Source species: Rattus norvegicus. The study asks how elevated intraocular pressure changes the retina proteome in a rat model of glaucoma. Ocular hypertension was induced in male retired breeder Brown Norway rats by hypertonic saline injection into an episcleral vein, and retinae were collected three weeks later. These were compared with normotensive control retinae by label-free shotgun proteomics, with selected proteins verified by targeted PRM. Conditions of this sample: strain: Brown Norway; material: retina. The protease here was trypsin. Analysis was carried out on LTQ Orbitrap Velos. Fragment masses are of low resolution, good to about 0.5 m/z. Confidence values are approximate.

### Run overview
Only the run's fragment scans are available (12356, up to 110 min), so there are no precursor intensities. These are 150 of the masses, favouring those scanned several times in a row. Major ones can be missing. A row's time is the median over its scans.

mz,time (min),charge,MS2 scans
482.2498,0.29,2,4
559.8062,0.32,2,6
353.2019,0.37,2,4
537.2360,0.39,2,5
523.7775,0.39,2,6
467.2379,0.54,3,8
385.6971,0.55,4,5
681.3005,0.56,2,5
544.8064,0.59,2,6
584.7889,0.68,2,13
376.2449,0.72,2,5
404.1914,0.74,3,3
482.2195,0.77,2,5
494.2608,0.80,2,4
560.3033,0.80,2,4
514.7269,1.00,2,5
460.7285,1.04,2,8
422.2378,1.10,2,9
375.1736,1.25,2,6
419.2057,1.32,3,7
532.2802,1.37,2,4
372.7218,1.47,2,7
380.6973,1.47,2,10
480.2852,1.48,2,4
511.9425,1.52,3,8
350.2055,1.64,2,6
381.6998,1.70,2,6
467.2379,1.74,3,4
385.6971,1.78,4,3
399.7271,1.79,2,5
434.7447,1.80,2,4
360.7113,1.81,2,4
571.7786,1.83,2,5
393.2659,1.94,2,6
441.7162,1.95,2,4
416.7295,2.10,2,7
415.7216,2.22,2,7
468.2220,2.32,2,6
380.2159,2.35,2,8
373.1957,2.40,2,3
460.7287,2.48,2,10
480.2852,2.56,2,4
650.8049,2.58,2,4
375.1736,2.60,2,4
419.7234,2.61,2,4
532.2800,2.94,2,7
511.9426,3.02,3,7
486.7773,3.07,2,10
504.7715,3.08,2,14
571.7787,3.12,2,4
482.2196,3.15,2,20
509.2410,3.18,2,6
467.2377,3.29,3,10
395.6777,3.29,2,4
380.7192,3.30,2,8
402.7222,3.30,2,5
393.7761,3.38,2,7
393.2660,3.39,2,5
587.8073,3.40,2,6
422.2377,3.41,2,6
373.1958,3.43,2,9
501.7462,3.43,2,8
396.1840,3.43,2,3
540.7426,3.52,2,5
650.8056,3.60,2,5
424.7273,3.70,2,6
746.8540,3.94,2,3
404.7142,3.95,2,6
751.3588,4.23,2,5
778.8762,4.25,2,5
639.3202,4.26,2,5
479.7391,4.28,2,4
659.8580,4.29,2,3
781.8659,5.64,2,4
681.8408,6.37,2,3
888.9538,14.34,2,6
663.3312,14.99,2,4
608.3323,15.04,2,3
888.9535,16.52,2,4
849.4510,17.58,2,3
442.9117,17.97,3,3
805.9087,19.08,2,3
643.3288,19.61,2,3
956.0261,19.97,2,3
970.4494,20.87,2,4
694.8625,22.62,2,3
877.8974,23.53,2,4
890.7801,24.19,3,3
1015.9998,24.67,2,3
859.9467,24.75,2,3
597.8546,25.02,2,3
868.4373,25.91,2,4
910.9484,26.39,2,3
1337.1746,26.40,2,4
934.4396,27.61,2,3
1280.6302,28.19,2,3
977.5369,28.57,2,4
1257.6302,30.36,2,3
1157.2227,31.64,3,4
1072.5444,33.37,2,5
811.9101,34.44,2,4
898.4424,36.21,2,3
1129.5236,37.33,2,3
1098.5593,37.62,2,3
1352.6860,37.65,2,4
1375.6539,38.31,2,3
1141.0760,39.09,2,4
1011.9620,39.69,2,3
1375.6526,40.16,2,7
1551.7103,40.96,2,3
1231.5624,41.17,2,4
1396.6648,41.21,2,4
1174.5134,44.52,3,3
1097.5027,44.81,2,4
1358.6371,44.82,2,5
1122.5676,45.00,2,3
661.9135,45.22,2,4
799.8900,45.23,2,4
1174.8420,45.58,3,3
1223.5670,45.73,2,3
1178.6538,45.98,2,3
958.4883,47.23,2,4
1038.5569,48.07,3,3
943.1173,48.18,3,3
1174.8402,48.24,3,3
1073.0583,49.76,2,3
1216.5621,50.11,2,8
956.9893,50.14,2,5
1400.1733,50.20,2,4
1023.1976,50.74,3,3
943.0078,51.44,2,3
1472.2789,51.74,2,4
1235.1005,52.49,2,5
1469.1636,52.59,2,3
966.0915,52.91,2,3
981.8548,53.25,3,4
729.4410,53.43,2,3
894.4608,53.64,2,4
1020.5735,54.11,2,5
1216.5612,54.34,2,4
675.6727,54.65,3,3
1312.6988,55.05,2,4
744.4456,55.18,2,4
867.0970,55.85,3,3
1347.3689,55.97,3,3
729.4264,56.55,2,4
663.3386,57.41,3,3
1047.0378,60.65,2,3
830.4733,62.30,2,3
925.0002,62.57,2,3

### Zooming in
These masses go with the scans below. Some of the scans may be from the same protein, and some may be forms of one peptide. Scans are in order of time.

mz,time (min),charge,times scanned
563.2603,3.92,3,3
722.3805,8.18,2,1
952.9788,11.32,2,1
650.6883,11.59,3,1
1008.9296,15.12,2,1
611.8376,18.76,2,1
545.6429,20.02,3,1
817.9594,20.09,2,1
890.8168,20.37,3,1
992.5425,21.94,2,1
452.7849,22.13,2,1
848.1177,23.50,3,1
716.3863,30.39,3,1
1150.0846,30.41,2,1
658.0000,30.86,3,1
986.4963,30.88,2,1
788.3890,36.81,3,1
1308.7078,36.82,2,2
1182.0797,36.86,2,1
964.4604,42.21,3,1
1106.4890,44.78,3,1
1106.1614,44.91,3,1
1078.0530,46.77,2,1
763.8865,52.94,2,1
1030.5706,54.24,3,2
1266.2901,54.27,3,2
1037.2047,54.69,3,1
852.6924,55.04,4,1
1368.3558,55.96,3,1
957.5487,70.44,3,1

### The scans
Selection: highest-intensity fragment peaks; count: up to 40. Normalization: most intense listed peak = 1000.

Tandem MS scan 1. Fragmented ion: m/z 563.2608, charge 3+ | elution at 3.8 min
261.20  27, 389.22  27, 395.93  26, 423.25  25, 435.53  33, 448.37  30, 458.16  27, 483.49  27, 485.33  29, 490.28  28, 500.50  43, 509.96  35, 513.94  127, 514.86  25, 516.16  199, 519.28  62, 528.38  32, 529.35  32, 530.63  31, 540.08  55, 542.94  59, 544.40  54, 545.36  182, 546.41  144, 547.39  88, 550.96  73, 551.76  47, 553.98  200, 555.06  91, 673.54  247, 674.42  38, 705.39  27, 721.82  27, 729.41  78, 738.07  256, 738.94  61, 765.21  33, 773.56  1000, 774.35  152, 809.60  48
Likeliest peptide: AAAEDGEEPKSEPETK
Estimated probability: 90%
Next best: none
Matched peaks: y14++ at 773.56, y13++ at 738.07, y12++ at 673.54, y14+++ at 516.16, y9-H2O++ at 513.94

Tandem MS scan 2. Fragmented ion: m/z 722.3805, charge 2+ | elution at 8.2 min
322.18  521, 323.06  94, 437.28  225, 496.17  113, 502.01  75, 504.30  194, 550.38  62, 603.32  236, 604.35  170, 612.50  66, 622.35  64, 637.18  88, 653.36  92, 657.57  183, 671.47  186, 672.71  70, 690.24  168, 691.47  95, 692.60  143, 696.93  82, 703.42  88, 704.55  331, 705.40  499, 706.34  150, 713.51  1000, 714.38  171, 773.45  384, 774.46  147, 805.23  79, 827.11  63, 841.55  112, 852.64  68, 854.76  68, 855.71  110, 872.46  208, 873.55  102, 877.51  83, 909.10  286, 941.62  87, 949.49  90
Likeliest peptide: EAQDKVAVVSQNR
Estimated probability: 99%
Next best: none
Matched peaks: prec-H2O++ at 713.51, y7+ at 773.45, y5+ at 603.32, y8+ at 872.46, y4+ at 504.30, b6+ at 671.47, y7+ iso1 at 774.46, b8+ at 841.55, y8+ iso1 at 873.55, b6-H2O+ at 653.36, y11++ at 622.35

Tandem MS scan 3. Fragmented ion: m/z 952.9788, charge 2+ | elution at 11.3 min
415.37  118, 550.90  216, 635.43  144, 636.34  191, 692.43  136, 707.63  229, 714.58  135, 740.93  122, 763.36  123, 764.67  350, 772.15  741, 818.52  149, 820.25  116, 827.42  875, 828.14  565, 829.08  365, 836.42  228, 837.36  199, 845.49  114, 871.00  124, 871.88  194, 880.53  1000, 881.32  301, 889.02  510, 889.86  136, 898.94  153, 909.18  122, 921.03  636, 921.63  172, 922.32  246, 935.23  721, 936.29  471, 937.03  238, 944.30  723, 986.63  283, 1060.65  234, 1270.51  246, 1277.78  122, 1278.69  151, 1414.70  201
Likeliest peptide: LMSFRPIC(+57.02)SANHKESK
Estimated probability: 90%
Next best: none
Matched peaks: b7-H2O+ at 827.42, b13++ at 772.15, prec-H2O++ at 944.30, y11+ at 1270.51, y9+ at 1060.65, b14++ at 836.42, b12+ at 1414.70, b5+ at 635.43, b11+ at 1277.78, b7+ at 845.49

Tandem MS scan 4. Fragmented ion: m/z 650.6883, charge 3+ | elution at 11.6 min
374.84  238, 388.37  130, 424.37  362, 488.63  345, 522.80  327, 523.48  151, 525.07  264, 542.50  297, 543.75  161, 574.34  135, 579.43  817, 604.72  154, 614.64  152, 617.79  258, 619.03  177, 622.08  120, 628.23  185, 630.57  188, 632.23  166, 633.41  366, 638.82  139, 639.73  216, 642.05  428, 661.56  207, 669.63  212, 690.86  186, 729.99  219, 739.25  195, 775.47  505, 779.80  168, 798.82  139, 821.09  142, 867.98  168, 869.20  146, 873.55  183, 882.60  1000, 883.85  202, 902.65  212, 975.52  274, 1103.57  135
Likeliest peptide: SVGARPAHAQSLSNVQSIK
Estimated probability: 99%
Next best: none
Matched peaks: y17++ at 882.60, y7+ at 775.47, b9++ at 424.37, y9++ or b10++ at 488.63, b11-H2O++ at 522.80, y9+ or b10+ at 975.52, b18++ at 902.65, b13++ at 632.23, y10+ at 1103.57, y5+ at 574.34, y7++ at 388.37

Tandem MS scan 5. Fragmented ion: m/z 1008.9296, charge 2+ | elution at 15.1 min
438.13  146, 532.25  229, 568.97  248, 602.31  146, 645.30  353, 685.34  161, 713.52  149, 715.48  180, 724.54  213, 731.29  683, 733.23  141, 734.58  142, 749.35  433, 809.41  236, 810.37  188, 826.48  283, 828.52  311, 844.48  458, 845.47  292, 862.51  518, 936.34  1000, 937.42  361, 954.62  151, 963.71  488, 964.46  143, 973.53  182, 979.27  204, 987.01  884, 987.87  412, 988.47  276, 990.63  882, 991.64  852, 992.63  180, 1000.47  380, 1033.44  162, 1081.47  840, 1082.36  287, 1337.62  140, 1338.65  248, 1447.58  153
Likeliest peptide: YTC(+57.02)QPC(+57.02)RDQQMLC(+57.02)TR
Estimated probability: 90%
Next best: none
Matched peaks: y7+ at 936.34, b8+ at 1081.47, y7+ iso1 at 937.42, b8+ iso1 at 1082.36, y8-H2O+ at 1033.44, y11-NH3+ at 1447.58, y11++ at 733.23, b10+ at 1337.62

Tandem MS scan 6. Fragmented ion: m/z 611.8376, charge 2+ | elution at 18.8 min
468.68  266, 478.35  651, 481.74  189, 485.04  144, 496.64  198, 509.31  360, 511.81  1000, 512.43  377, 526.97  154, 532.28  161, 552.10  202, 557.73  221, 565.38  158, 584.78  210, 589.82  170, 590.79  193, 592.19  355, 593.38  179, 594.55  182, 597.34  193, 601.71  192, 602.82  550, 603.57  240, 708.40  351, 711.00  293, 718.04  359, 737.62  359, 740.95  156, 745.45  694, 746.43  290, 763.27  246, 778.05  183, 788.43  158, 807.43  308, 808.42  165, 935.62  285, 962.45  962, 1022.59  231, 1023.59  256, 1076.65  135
Likeliest peptide: TVSKVDDFLAK
Estimated probability: 99%
Next best: none
Matched peaks: y9++ at 511.81, b7+ at 745.45, y4+ at 478.35, prec-H2O++ at 602.82, y6+ at 708.40, y7+ at 807.43, b7+ iso1 at 746.43, y8+ at 935.62, y9+ at 1022.59, y5+ at 593.38, y7+ iso1 at 808.42, b10+ at 1076.65

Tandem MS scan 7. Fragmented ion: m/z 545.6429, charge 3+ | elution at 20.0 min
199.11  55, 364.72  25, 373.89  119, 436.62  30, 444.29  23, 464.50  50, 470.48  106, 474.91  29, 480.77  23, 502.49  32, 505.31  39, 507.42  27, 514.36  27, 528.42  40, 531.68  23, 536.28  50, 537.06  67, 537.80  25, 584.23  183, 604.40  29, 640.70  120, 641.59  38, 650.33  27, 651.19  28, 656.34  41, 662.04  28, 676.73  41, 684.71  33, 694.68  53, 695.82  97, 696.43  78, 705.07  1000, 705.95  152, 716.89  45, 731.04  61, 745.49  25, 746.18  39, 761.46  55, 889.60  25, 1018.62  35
Likeliest peptide: IIELYKEAGISKDR
Estimated probability: 99%
Next best: none
Matched peaks: y12++ at 705.07, y10++ at 584.23, y11++ at 640.70, y7++ at 373.89, y12+++ at 470.48, y12-H2O++ at 695.82, b13++ at 731.04, y13++ at 761.46, a2+ at 199.11, y4+ at 505.31, b7+ at 889.60, b8++ at 480.77

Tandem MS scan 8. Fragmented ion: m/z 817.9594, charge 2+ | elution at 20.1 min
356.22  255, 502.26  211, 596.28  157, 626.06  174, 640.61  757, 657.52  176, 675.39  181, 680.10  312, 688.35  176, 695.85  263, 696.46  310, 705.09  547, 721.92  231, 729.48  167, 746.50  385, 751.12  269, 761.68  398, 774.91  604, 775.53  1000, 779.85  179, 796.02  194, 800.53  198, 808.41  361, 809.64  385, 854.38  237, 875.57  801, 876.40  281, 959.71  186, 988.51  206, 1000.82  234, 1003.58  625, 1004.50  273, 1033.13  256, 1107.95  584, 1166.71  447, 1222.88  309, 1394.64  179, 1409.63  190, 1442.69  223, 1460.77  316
The same neutral mass as scan 7, at another charge and at about the same time. Recurring here: scan 7's y11++, y12++ and y13++.
Likeliest peptide: IIELYKEAGISKDR
Estimated probability: 99%
Next best: none
Matched peaks: y8+ at 875.57, y11++ at 640.61, y9+ at 1003.58, y12++ at 705.09, y10+ at 1166.71, y13++ at 761.68, y7+ at 746.50, b13+ at 1460.77, y8+ iso1 at 876.40, y9+ iso1 at 1004.50, b3+ at 356.22, y9++ at 502.26, y6+ at 675.39, y7-NH3+ at 729.48

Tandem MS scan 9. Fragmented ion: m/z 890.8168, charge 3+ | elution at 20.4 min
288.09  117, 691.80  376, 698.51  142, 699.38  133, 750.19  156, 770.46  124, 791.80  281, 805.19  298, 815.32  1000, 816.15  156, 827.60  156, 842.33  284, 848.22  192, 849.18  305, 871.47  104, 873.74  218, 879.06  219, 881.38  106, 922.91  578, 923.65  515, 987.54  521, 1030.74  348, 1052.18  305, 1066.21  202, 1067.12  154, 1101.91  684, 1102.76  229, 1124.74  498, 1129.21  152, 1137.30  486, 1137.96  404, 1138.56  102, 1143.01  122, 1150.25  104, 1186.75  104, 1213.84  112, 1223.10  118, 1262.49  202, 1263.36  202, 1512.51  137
Likeliest peptide: KVAVAAASKPHVEIRQDGDQFYIK
Estimated probability: 90%
Next best: none
Matched peaks: y22+++ at 815.32, y19++ at 1101.91, y15++ at 922.91, b10+ at 923.65, b21++ at 1124.74, y20++ at 1137.30, y11++ at 691.80, y17++ at 1030.74, b23+++ or y23-H2O+++ at 842.33, y21+++ at 791.80, b23++ or y23-H2O++ at 1262.49, y18++ at 1066.21, y23+++ at 848.22, b21+++ at 750.19, b8+ or y5+ at 698.51, b15-H2O++ at 770.46, y21++ at 1186.75

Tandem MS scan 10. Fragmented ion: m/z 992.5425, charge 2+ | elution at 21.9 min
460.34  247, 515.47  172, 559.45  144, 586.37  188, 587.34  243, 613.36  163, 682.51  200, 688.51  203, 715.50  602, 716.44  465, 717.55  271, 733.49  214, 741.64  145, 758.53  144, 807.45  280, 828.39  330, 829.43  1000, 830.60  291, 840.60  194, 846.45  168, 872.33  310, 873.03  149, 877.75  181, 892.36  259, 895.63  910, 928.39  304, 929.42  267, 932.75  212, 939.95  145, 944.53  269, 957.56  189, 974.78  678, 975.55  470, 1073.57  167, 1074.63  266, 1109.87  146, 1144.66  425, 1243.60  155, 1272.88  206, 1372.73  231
Likeliest peptide: KLKELEVAEGGGQVELER
Estimated probability: 99%
Next best: none
Matched peaks: y11+ at 1144.66, y16++ at 872.33, y17++ at 928.39, y9+ at 944.53, y13+ at 1372.73, b7+ at 840.60, y10+ at 1073.57, y12+ at 1243.60, b6+ at 741.64

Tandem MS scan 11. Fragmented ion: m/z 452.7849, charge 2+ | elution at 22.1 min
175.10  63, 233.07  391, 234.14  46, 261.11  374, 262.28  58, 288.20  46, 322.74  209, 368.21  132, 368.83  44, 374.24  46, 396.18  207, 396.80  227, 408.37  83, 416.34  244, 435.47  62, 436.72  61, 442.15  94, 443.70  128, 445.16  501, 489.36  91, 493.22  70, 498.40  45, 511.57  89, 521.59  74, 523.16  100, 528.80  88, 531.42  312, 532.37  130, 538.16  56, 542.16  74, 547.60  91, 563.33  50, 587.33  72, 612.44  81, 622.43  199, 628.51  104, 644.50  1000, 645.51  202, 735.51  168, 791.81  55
Likeliest peptide: LFLDKIR
Estimated probability: 99%
Next best: none
Matched peaks: y5+ at 644.50, a2+ at 233.07, b2+ at 261.11, y4+ at 531.42, y3+ at 416.34, y5++ at 322.74, y5+ iso1 at 645.51, y4+ iso1 at 532.37, prec-H2O++ at 443.70, b4+ at 489.36, y1+ at 175.10, b3+ at 374.24, y2+ at 288.20

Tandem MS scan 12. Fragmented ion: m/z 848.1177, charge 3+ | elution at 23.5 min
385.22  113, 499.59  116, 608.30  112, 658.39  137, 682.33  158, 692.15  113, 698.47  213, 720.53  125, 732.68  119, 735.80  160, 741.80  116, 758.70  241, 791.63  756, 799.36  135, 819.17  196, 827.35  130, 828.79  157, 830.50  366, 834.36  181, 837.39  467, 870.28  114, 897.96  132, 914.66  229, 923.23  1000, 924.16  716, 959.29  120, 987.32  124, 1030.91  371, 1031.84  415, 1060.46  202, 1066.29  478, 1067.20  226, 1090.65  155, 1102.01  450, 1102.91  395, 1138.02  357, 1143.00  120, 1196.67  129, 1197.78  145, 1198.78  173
Compared with scan 9, the neutral mass is about 128.10 Da lighter. The peaks in common include that scan's y11++, y17++, y18++, y19++ and y21+++. Moved by the same mass, divided by the ion's charge: scan 9's b21++ to 1060.46 (b20++ here).
Likeliest peptide: VAVAAASKPHVEIRQDGDQFYIK
Estimated probability: 99%
Next best: none
Matched peaks: y15++ or b18++ at 923.23, y21+++ at 791.63, y18++ at 1066.29, b16++ at 837.39, y19++ at 1102.01, b11+ at 1031.84, y17++ at 1030.91, y20+++ at 758.70, y5+ or b8+ at 698.47, b20++ at 1060.46, b22++ at 1198.78, y16++ or b19++ at 987.32, y7+ at 870.28, y11++ at 692.15

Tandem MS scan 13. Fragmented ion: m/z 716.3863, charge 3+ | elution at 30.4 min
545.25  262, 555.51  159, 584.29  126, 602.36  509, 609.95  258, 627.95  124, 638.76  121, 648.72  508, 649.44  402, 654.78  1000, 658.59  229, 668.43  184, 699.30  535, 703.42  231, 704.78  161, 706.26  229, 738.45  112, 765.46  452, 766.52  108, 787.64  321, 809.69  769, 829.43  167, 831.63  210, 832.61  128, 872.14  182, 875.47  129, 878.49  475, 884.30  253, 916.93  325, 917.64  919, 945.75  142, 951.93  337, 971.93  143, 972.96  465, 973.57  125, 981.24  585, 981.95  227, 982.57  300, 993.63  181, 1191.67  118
Likeliest peptide: SVQSQGFKLNVWDIGGQRK
Estimated probability: 90%
Next best: none
Matched peaks: y17+++ at 654.78, y14++ at 809.69, y17++ at 981.24, y16++ at 916.93, y5+ or b10++ at 545.25, y6+ at 658.59

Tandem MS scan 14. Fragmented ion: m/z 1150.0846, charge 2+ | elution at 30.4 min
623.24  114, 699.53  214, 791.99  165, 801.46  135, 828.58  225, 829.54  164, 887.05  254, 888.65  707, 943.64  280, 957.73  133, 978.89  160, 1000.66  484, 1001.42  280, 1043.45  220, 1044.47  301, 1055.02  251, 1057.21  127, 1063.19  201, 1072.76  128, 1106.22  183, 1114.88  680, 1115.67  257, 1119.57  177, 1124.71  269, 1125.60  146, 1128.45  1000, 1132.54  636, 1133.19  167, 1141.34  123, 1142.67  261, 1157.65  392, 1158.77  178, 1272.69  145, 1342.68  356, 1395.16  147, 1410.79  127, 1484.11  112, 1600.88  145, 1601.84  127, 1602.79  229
Likeliest peptide: TLAEINASRADAEEEAATRIPA
Estimated probability: 90%
Next best: none
Matched peaks: b19++ at 1000.66, y11+ at 1157.65, b13+ at 1342.68, b11-H2O+ at 1124.71, b11+ at 1142.67, y8+ at 828.58, y7+ at 699.53, y11+ iso1 at 1158.77, y12+ at 1272.69, b15+ at 1600.88, b20++ at 1057.21, b15+ iso1 at 1601.84, prec-H2O++ at 1141.34

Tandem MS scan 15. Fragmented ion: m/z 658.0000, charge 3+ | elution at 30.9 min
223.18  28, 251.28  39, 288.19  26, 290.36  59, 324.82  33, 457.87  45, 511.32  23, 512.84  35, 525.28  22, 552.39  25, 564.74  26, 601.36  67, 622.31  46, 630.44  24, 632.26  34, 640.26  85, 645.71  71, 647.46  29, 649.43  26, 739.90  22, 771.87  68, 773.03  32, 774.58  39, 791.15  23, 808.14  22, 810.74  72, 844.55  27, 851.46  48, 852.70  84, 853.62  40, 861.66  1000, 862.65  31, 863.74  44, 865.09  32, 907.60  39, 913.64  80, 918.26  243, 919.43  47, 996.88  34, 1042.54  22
Likeliest peptide: HITMDDLSTALEENRVK
Estimated probability: 99%
Next best: none
Matched peaks: y15++ at 861.66, y16++ at 918.26, y15-H2O++ at 852.70, b8+ or b16++ at 913.64, y5+ at 645.71, b2+ at 251.28, y6+ at 774.58, y11++ at 630.44

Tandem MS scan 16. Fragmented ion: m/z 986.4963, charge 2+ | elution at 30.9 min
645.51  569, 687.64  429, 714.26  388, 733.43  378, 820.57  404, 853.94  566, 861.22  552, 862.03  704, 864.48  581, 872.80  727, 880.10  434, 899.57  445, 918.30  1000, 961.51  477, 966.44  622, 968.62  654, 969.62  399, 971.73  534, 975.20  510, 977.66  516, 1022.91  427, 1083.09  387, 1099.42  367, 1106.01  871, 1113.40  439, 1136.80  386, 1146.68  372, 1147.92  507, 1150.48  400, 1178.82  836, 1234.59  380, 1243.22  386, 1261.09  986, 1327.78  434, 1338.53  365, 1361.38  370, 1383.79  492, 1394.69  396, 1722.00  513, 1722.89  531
Likeliest peptide: HITMDDLSTALEENRVK
Estimated probability: 90%
Next best: none
Matched peaks: y16++ at 918.30, y5+ at 645.51, y15+ iso1 at 1722.89, prec-H2O++ at 977.66, y15+ at 1722.00, b12+ at 1327.78, y10+ at 1146.68

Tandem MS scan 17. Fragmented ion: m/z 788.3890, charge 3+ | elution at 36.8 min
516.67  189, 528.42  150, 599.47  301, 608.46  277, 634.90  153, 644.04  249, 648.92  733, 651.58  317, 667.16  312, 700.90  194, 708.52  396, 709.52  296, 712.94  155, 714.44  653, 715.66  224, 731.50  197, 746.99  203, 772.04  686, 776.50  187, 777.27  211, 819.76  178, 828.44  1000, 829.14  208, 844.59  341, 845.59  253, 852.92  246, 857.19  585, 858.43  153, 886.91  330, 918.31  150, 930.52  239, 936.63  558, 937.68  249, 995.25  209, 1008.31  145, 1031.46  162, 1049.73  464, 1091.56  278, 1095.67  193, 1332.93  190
Likeliest peptide: RHEFTAEC(+57.02)PSVLDLGFETVR
Estimated probability: 99%
Next best: none
Matched peaks: b14++ at 828.44, b11-H2O++ at 648.92, b13++ at 772.04, b12++ at 714.44, b15++ at 857.19, y8+ at 936.63, y9+ at 1049.73, y6+ at 708.52, y5+ at 651.58, y12++ at 667.16, b10-H2O++ at 599.47, b10++ at 608.46, y8+ iso1 at 937.68, b16++ at 930.52, b17++ at 995.25, y13++ at 746.99, y12+ at 1332.93, b14-H2O++ at 819.76, b8+ at 1031.46

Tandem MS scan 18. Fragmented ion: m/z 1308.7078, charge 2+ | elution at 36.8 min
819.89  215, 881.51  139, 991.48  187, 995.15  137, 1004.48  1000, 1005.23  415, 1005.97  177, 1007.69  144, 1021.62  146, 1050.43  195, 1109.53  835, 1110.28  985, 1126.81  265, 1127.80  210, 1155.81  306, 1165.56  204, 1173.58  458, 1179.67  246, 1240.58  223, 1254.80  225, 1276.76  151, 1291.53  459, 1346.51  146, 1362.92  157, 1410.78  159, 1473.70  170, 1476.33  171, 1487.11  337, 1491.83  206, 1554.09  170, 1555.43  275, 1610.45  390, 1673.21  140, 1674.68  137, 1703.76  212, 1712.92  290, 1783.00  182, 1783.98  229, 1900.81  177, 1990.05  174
Likeliest peptide: ATVQPLPQATGPSNQPSLLASVSQPK
Estimated probability: 90%
Next best: none
Matched peaks: y20++ at 1004.48, y22++ at 1109.53, y23++ at 1173.58, y11+ at 1126.81, y12+ at 1254.80, y11+ iso1 at 1127.80, y20-NH3+ at 1990.05, b15-NH3+ at 1473.70, b14+ at 1362.92, b10+ at 1007.69, y20-H2O++ at 995.15, b17+ at 1674.68

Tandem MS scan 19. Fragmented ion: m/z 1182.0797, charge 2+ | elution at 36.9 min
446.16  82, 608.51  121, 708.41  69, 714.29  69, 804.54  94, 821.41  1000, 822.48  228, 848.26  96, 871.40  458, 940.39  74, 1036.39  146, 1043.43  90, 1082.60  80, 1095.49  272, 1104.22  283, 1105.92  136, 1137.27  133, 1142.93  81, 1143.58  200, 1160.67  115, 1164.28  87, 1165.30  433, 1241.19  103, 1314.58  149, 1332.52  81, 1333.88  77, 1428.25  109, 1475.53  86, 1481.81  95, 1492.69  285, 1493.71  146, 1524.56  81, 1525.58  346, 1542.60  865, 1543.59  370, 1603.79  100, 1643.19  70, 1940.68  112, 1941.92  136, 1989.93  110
The same neutral mass as scan 17, in a different charge state and at about the same time. Shared peaks include that scan's b10++, y6+ and y12+.
Likeliest peptide: RHEFTAEC(+57.02)PSVLDLGFETVR
Estimated probability: 99%
Next best: none
Matched peaks: y7+ at 821.41, b13+ at 1542.60, b7+ at 871.40, b13+ iso1 at 1543.59, b13-NH3+ at 1525.58, y13+ at 1492.69, y19++ at 1104.22, y7+ iso1 at 822.48, b11+ at 1314.58, y13+ iso1 at 1493.71, b10++ at 608.51, y14-H2O+ at 1603.79, y12+ at 1332.52, b13-H2O+ at 1524.56, y6+ at 708.41, a6+ at 714.29

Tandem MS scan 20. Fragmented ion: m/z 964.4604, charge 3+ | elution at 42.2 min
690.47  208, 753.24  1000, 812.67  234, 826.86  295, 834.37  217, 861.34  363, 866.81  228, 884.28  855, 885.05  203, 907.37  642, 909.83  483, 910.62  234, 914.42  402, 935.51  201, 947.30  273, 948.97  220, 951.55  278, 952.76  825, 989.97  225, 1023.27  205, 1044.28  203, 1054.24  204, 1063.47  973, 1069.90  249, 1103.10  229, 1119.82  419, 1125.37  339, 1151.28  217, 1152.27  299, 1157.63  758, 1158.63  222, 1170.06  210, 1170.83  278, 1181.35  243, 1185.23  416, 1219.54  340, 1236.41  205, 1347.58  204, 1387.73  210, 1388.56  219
Likeliest peptide: ATAGDTHLGGEDFDNRLVSHFVEEFK
Estimated probability: 60%
Next best: none
Matched peaks: y12++ at 753.24, y18++ at 1063.47, y14++ at 884.28, y24+++ at 907.37, y19++ at 1119.82, b12+ at 1125.37, b22++ at 1170.83, b14+ iso1 at 1388.56, b14+ at 1387.73, y18-H2O++ at 1054.24, y7+ or b18++ at 935.51

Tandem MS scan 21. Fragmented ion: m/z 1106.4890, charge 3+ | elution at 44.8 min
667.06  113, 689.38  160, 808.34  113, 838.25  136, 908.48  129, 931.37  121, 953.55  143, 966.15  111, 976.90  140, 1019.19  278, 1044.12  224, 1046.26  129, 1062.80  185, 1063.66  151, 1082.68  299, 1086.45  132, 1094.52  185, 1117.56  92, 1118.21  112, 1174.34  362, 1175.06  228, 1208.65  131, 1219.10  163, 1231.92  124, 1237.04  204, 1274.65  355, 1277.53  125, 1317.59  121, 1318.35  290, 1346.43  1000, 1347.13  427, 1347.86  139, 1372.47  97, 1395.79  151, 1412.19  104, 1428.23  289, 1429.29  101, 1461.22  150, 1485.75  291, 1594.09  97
Likeliest peptide: MGC(+57.02)NYGSSLLAQC(+57.02)EAAEN(+0.98)GC(+57.02)HQVLWLYGK
Estimated probability: 75%
Next best: MGC(+57.02)NYGSSLLAQC(+57.02)EAAENGC(+57.02)HQ(+0.98)VLWLYGK [10%]
Too few site-determining ions to place the modification firmly.
Matched peaks (top candidate): y24++ at 1346.43, y20++ at 1174.34, y22++ at 1274.65, y18++ at 1082.68, y23++ at 1318.35, y25++ at 1428.23, y27+++ at 1044.12, y14++ at 838.25, y19++ at 1118.21, y28++ at 1594.09

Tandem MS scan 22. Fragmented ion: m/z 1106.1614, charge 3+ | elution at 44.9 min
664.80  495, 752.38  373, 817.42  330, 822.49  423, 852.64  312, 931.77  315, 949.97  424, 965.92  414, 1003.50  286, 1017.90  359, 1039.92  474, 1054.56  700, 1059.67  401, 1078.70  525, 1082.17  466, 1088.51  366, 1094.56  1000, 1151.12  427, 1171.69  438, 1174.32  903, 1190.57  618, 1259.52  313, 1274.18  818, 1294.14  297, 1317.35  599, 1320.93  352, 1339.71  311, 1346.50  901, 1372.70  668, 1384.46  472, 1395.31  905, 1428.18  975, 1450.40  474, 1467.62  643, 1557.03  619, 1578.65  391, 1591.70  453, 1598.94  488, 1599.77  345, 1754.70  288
Likeliest peptide: MGC(+57.02)NYGSSLLAQC(+57.02)EAAENGC(+57.02)HQVLWLYGK
Estimated probability: 90%
Next best: none
Matched peaks: y20++ at 1174.32, y24++ at 1346.50, y22++ at 1274.18, b27++ at 1557.03, y18++ at 1082.17, y17++ at 1017.90

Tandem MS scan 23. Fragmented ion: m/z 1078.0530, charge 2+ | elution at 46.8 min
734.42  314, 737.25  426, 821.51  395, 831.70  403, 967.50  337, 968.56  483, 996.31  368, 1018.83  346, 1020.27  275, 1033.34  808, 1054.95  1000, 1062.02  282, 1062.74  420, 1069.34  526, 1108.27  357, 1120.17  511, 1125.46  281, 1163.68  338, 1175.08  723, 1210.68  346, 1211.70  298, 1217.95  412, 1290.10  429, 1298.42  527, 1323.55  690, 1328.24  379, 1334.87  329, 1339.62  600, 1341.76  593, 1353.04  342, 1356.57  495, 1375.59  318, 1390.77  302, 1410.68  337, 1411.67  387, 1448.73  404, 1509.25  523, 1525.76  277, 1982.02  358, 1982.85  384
Likeliest peptide: LGFTGLRAEELFSSAVC(+57.02)AAR
Estimated probability: 90%
Next best: none
Matched peaks: y12+ at 1339.62, prec-H2O++ at 1069.34, y9+ at 968.56, y8+ at 821.51, y11+ at 1210.68, y13+ at 1410.68, b12+ at 1334.87, y7+ at 734.42, y11+ iso1 at 1211.70

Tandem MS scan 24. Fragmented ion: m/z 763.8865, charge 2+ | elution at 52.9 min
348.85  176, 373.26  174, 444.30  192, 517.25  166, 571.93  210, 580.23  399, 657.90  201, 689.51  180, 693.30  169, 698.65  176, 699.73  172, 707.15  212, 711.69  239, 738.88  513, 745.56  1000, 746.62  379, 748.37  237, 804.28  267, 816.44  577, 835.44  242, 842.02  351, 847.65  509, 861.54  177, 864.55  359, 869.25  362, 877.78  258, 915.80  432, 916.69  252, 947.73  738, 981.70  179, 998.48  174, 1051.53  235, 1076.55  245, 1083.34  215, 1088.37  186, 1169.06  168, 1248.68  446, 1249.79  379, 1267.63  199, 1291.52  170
Likeliest peptide: MFDGEMASLTAILK
Estimated probability: 99%
Next best: none
Matched peaks: y7+ at 745.56, y9+ at 947.73, y8+ at 816.44, y12+ at 1248.68, b5+ at 580.23, y12+ iso1 at 1249.79, y7+ iso1 at 746.62, b8+ at 869.25, y10+ at 1076.55, b10+ at 1083.34, b12+ at 1267.63, y4+ at 444.30, y13-H2O++ at 689.51, y13++ at 698.65, y3+ at 373.26, b6-H2O+ at 693.30

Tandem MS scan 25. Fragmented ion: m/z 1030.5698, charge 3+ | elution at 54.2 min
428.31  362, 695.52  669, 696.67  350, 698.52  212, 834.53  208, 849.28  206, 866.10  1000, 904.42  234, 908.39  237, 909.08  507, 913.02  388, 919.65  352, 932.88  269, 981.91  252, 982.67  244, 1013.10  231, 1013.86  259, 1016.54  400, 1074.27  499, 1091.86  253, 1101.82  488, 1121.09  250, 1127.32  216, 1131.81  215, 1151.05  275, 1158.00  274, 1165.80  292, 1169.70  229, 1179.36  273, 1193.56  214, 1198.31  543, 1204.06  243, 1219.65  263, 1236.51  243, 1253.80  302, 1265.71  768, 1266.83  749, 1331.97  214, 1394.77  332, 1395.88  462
Likeliest peptide: MLKPLAQVVSWSQAGVEPSVMGVGPIPAIK
Estimated probability: 60%
Next best: none
Matched peaks: y13+ at 1265.71, y13+ iso1 at 1266.83, y7+ at 695.52, b23++ at 1198.31, b17++ at 913.02, y4+ at 428.31, y7+ iso1 at 696.67, y14+ at 1394.77, b11+ at 1253.80, b26++ at 1331.97, y9-NH3+ at 834.53

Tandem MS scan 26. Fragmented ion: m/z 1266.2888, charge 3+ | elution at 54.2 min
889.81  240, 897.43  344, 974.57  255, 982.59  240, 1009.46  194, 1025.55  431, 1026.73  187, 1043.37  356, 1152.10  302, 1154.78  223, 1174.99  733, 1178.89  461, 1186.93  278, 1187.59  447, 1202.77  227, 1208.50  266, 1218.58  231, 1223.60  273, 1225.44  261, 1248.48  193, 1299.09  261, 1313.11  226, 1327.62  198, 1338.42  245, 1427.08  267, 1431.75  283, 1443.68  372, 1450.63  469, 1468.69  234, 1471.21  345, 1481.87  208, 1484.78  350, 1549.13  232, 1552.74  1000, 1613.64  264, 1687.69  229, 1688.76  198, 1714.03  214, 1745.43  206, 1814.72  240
Likeliest peptide: AMAAINERPIIFALSNPTAQAEC(+57.02)TAEDAYTLTEGR as its M+1 isotope
Estimated probability: 55%
Next best: none
Matched peaks: y32+++ at 1174.99, y9+ at 1025.55, b27++ at 1443.68, y11-NH3+ at 1208.50, y11+ at 1225.44, b19-H2O++ at 982.59, y16+ at 1814.72, y13-H2O+ at 1468.69, b25-NH3++ or b25-H2O++ at 1313.11, b12+ at 1327.62, y9+ iso1 at 1026.73

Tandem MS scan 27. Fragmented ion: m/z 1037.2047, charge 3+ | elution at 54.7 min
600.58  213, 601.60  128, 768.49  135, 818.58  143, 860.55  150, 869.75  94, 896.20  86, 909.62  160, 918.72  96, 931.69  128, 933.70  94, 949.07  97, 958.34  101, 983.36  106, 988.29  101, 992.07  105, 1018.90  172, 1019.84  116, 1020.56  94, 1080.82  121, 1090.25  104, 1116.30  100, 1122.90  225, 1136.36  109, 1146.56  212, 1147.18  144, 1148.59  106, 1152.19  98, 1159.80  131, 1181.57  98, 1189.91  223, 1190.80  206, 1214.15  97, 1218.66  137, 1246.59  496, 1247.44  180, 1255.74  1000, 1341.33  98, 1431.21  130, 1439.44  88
Likeliest peptide: DSQGHGRDLSAAGIGLLAAATQSLSMPASLGR as its M+1 isotope
Estimated probability: 30%
Next best: DSQGHGRDLSAAGIGLLAAATQ(+0.98)SLSMPASLGR [5%]
Matched peaks (top candidate): b26-H2O++ at 1246.59, b25++ at 1189.91, y6+ at 600.58, y11+ or b24++ at 1146.56, y10+ at 1018.90, b18++ at 860.55, y8+ at 818.58, b16++ at 768.49, y9+ at 931.69, b23-H2O++ at 1080.82, y10+ iso1 at 1019.84, b27+++ at 869.75, b30++ at 1439.44, b19++ at 896.20

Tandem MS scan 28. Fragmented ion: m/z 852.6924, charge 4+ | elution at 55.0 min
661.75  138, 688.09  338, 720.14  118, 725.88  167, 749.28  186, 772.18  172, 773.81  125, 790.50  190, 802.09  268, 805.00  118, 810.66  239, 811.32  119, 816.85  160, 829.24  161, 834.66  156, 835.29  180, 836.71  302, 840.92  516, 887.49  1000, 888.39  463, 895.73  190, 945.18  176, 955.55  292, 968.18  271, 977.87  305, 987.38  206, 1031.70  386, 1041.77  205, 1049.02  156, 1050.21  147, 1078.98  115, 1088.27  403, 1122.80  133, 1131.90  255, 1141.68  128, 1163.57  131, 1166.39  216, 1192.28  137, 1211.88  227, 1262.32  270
Likeliest peptide: RFEETGQELTELLEEEKLSC(+57.02)VPVLVFANK
Estimated probability: 90%
Next best: none
Matched peaks: y8+ at 887.49, y8+ iso1 at 888.39, b18++ at 1088.27, b17++ at 1031.70, b17+++ at 688.09, b19++ at 1131.90, b20++ at 1211.88, y7+ at 790.50, b19-H2O++ at 1122.80, b13++ or y20+++ at 773.81, y21+++ at 811.32

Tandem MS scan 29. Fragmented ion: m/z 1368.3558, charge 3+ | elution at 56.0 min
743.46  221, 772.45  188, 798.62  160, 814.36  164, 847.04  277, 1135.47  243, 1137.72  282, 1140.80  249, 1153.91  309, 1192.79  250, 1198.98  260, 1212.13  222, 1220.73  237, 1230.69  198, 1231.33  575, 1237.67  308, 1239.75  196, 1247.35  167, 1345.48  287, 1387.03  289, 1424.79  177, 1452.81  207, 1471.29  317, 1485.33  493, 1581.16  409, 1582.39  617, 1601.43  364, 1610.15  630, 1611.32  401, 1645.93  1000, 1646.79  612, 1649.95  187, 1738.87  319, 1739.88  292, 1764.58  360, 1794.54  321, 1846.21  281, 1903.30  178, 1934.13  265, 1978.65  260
Likeliest peptide: (+42.01)-AADISQWAGPLSLQEVDEPPQHALRVDYGGVTVDELGK
Estimated probability: 60%
Next best: none
Matched peaks: y30++ at 1610.15, y34+++ at 1231.33, y29++ at 1581.16, y32++ at 1738.87, y11+ at 1137.72, y34++ at 1846.21, y21++ at 1140.80, b11-NH3+ at 1135.47, y7-H2O+ at 743.46, a14+ at 1452.81, b12+ at 1239.75, b7+ at 814.36

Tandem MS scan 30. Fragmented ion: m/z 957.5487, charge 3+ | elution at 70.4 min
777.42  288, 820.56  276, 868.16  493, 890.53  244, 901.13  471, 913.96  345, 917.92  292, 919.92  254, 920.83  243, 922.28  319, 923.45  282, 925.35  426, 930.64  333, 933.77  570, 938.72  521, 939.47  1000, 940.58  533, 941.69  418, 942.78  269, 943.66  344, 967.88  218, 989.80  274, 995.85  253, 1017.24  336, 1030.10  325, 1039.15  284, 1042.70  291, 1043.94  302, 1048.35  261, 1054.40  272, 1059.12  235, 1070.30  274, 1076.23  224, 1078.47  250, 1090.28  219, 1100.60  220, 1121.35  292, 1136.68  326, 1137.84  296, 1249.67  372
Likeliest peptide: LGGPQEEQIKNAIDKLFVLFGAEILK
Estimated probability: 60%
Next best: none
Matched peaks: b16++ at 868.16, y24+++ at 901.13, y11+ or b23++ at 1249.67, y10+ at 1136.68, y10+ iso1 at 1137.84, b20++ at 1121.35, y7+ at 777.42, y9+ at 989.80, y25+++ at 919.92, y8+ at 890.53

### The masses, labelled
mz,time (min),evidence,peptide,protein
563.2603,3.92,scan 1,AAAEDGEEPKSEPETK,Apex1
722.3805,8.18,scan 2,EAQDKVAVVSQNR,Acat2
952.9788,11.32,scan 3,LMSFRPIC(+57.02)SANHKESK,Cryba1
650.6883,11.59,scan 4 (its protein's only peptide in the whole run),SVGARPAHAQSLSNVQSIK,Poc5 (rests on one peptide)
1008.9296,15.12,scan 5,YTC(+57.02)QPC(+57.02)RDQQMLC(+57.02)TR,Dickkopf-related protein 3 (Q9ES33)
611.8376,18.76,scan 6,TVSKVDDFLAK,Pgd
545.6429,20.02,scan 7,IIELYKEAGISKDR,Taldo1
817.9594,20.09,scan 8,IIELYKEAGISKDR,Taldo1
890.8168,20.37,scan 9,KVAVAAASKPHVEIRQDGDQFYIK,Crabp1
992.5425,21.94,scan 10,KLKELEVAEGGGQVELER,Cdc37
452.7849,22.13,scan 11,LFLDKIR,Atp5pf (or a close relative)
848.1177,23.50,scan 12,VAVAAASKPHVEIRQDGDQFYIK,Crabp1
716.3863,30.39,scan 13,SVQSQGFKLNVWDIGGQRK,Arl3
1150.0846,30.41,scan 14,TLAEINASRADAEEEAATRIPA,Dync1i2
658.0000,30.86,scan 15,HITMDDLSTALEENRVK,Bcat1
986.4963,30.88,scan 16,HITMDDLSTALEENRVK,Bcat1
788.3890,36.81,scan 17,RHEFTAEC(+57.02)PSVLDLGFETVR,Cryba4
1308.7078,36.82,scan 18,ATVQPLPQATGPSNQPSLLASVSQPK,Aak1
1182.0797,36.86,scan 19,RHEFTAEC(+57.02)PSVLDLGFETVR,Cryba4
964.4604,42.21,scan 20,ATAGDTHLGGEDFDNRLVSHFVEEFK (uncertain),"Hspa1b (or a close relative), if the peptide is right"
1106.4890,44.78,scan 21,MGC(+57.02)NYGSSLLAQC(+57.02)EAAEN(+0.98)GC(+57.02)HQVLWLYGK (uncertain),"Bcat1, if the peptide is right"
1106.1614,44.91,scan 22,MGC(+57.02)NYGSSLLAQC(+57.02)EAAENGC(+57.02)HQVLWLYGK,Bcat1
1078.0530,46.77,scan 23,LGFTGLRAEELFSSAVC(+57.02)AAR,Pdxp
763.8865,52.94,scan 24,MFDGEMASLTAILK,Fn3krp
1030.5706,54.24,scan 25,MLKPLAQVVSWSQAGVEPSVMGVGPIPAIK (uncertain),"Acat2, if the peptide is right"
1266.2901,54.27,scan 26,AMAAINERPIIFALSNPTAQAEC(+57.02)TAEDAYTLTEGR as its M+1 isotope (uncertain),"Me2, if the peptide is right"
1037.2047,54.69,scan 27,DSQGHGRDLSAAGIGLLAAATQSLSMPASLGR as its M+1 isotope (only a guess),"Matr3, if the peptide is right"
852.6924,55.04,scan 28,RFEETGQELTELLEEEKLSC(+57.02)VPVLVFANK,Arl3
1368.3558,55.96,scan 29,(+42.01)-AADISQWAGPLSLQEVDEPPQHALRVDYGGVTVDELGK (uncertain),"Pebp1, if the peptide is right"
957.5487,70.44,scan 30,LGGPQEEQIKNAIDKLFVLFGAEILK (uncertain),"Taldo1, if the peptide is right"

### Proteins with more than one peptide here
- Scans 9 and 12: 2 peptides of Cellular retinoic acid-binding protein 1 (Crabp1, P62966). These scans cover residues 31-54 of its 137 residues.
- Scans 13 and 28: 2 peptides of ADP-ribosylation factor-like protein 3 (Arl3, P37996). These scans cover residues 55-73 and 99-127 of its 182 residues.
- Scans 15, 16 and 22: 2 peptides of Branched-chain-amino-acid aminotransferase, cytosolic (Bcat1, P54690). These scans cover residues 248-276 and 335-351 of its 411 residues. Scan 21 may belong here too.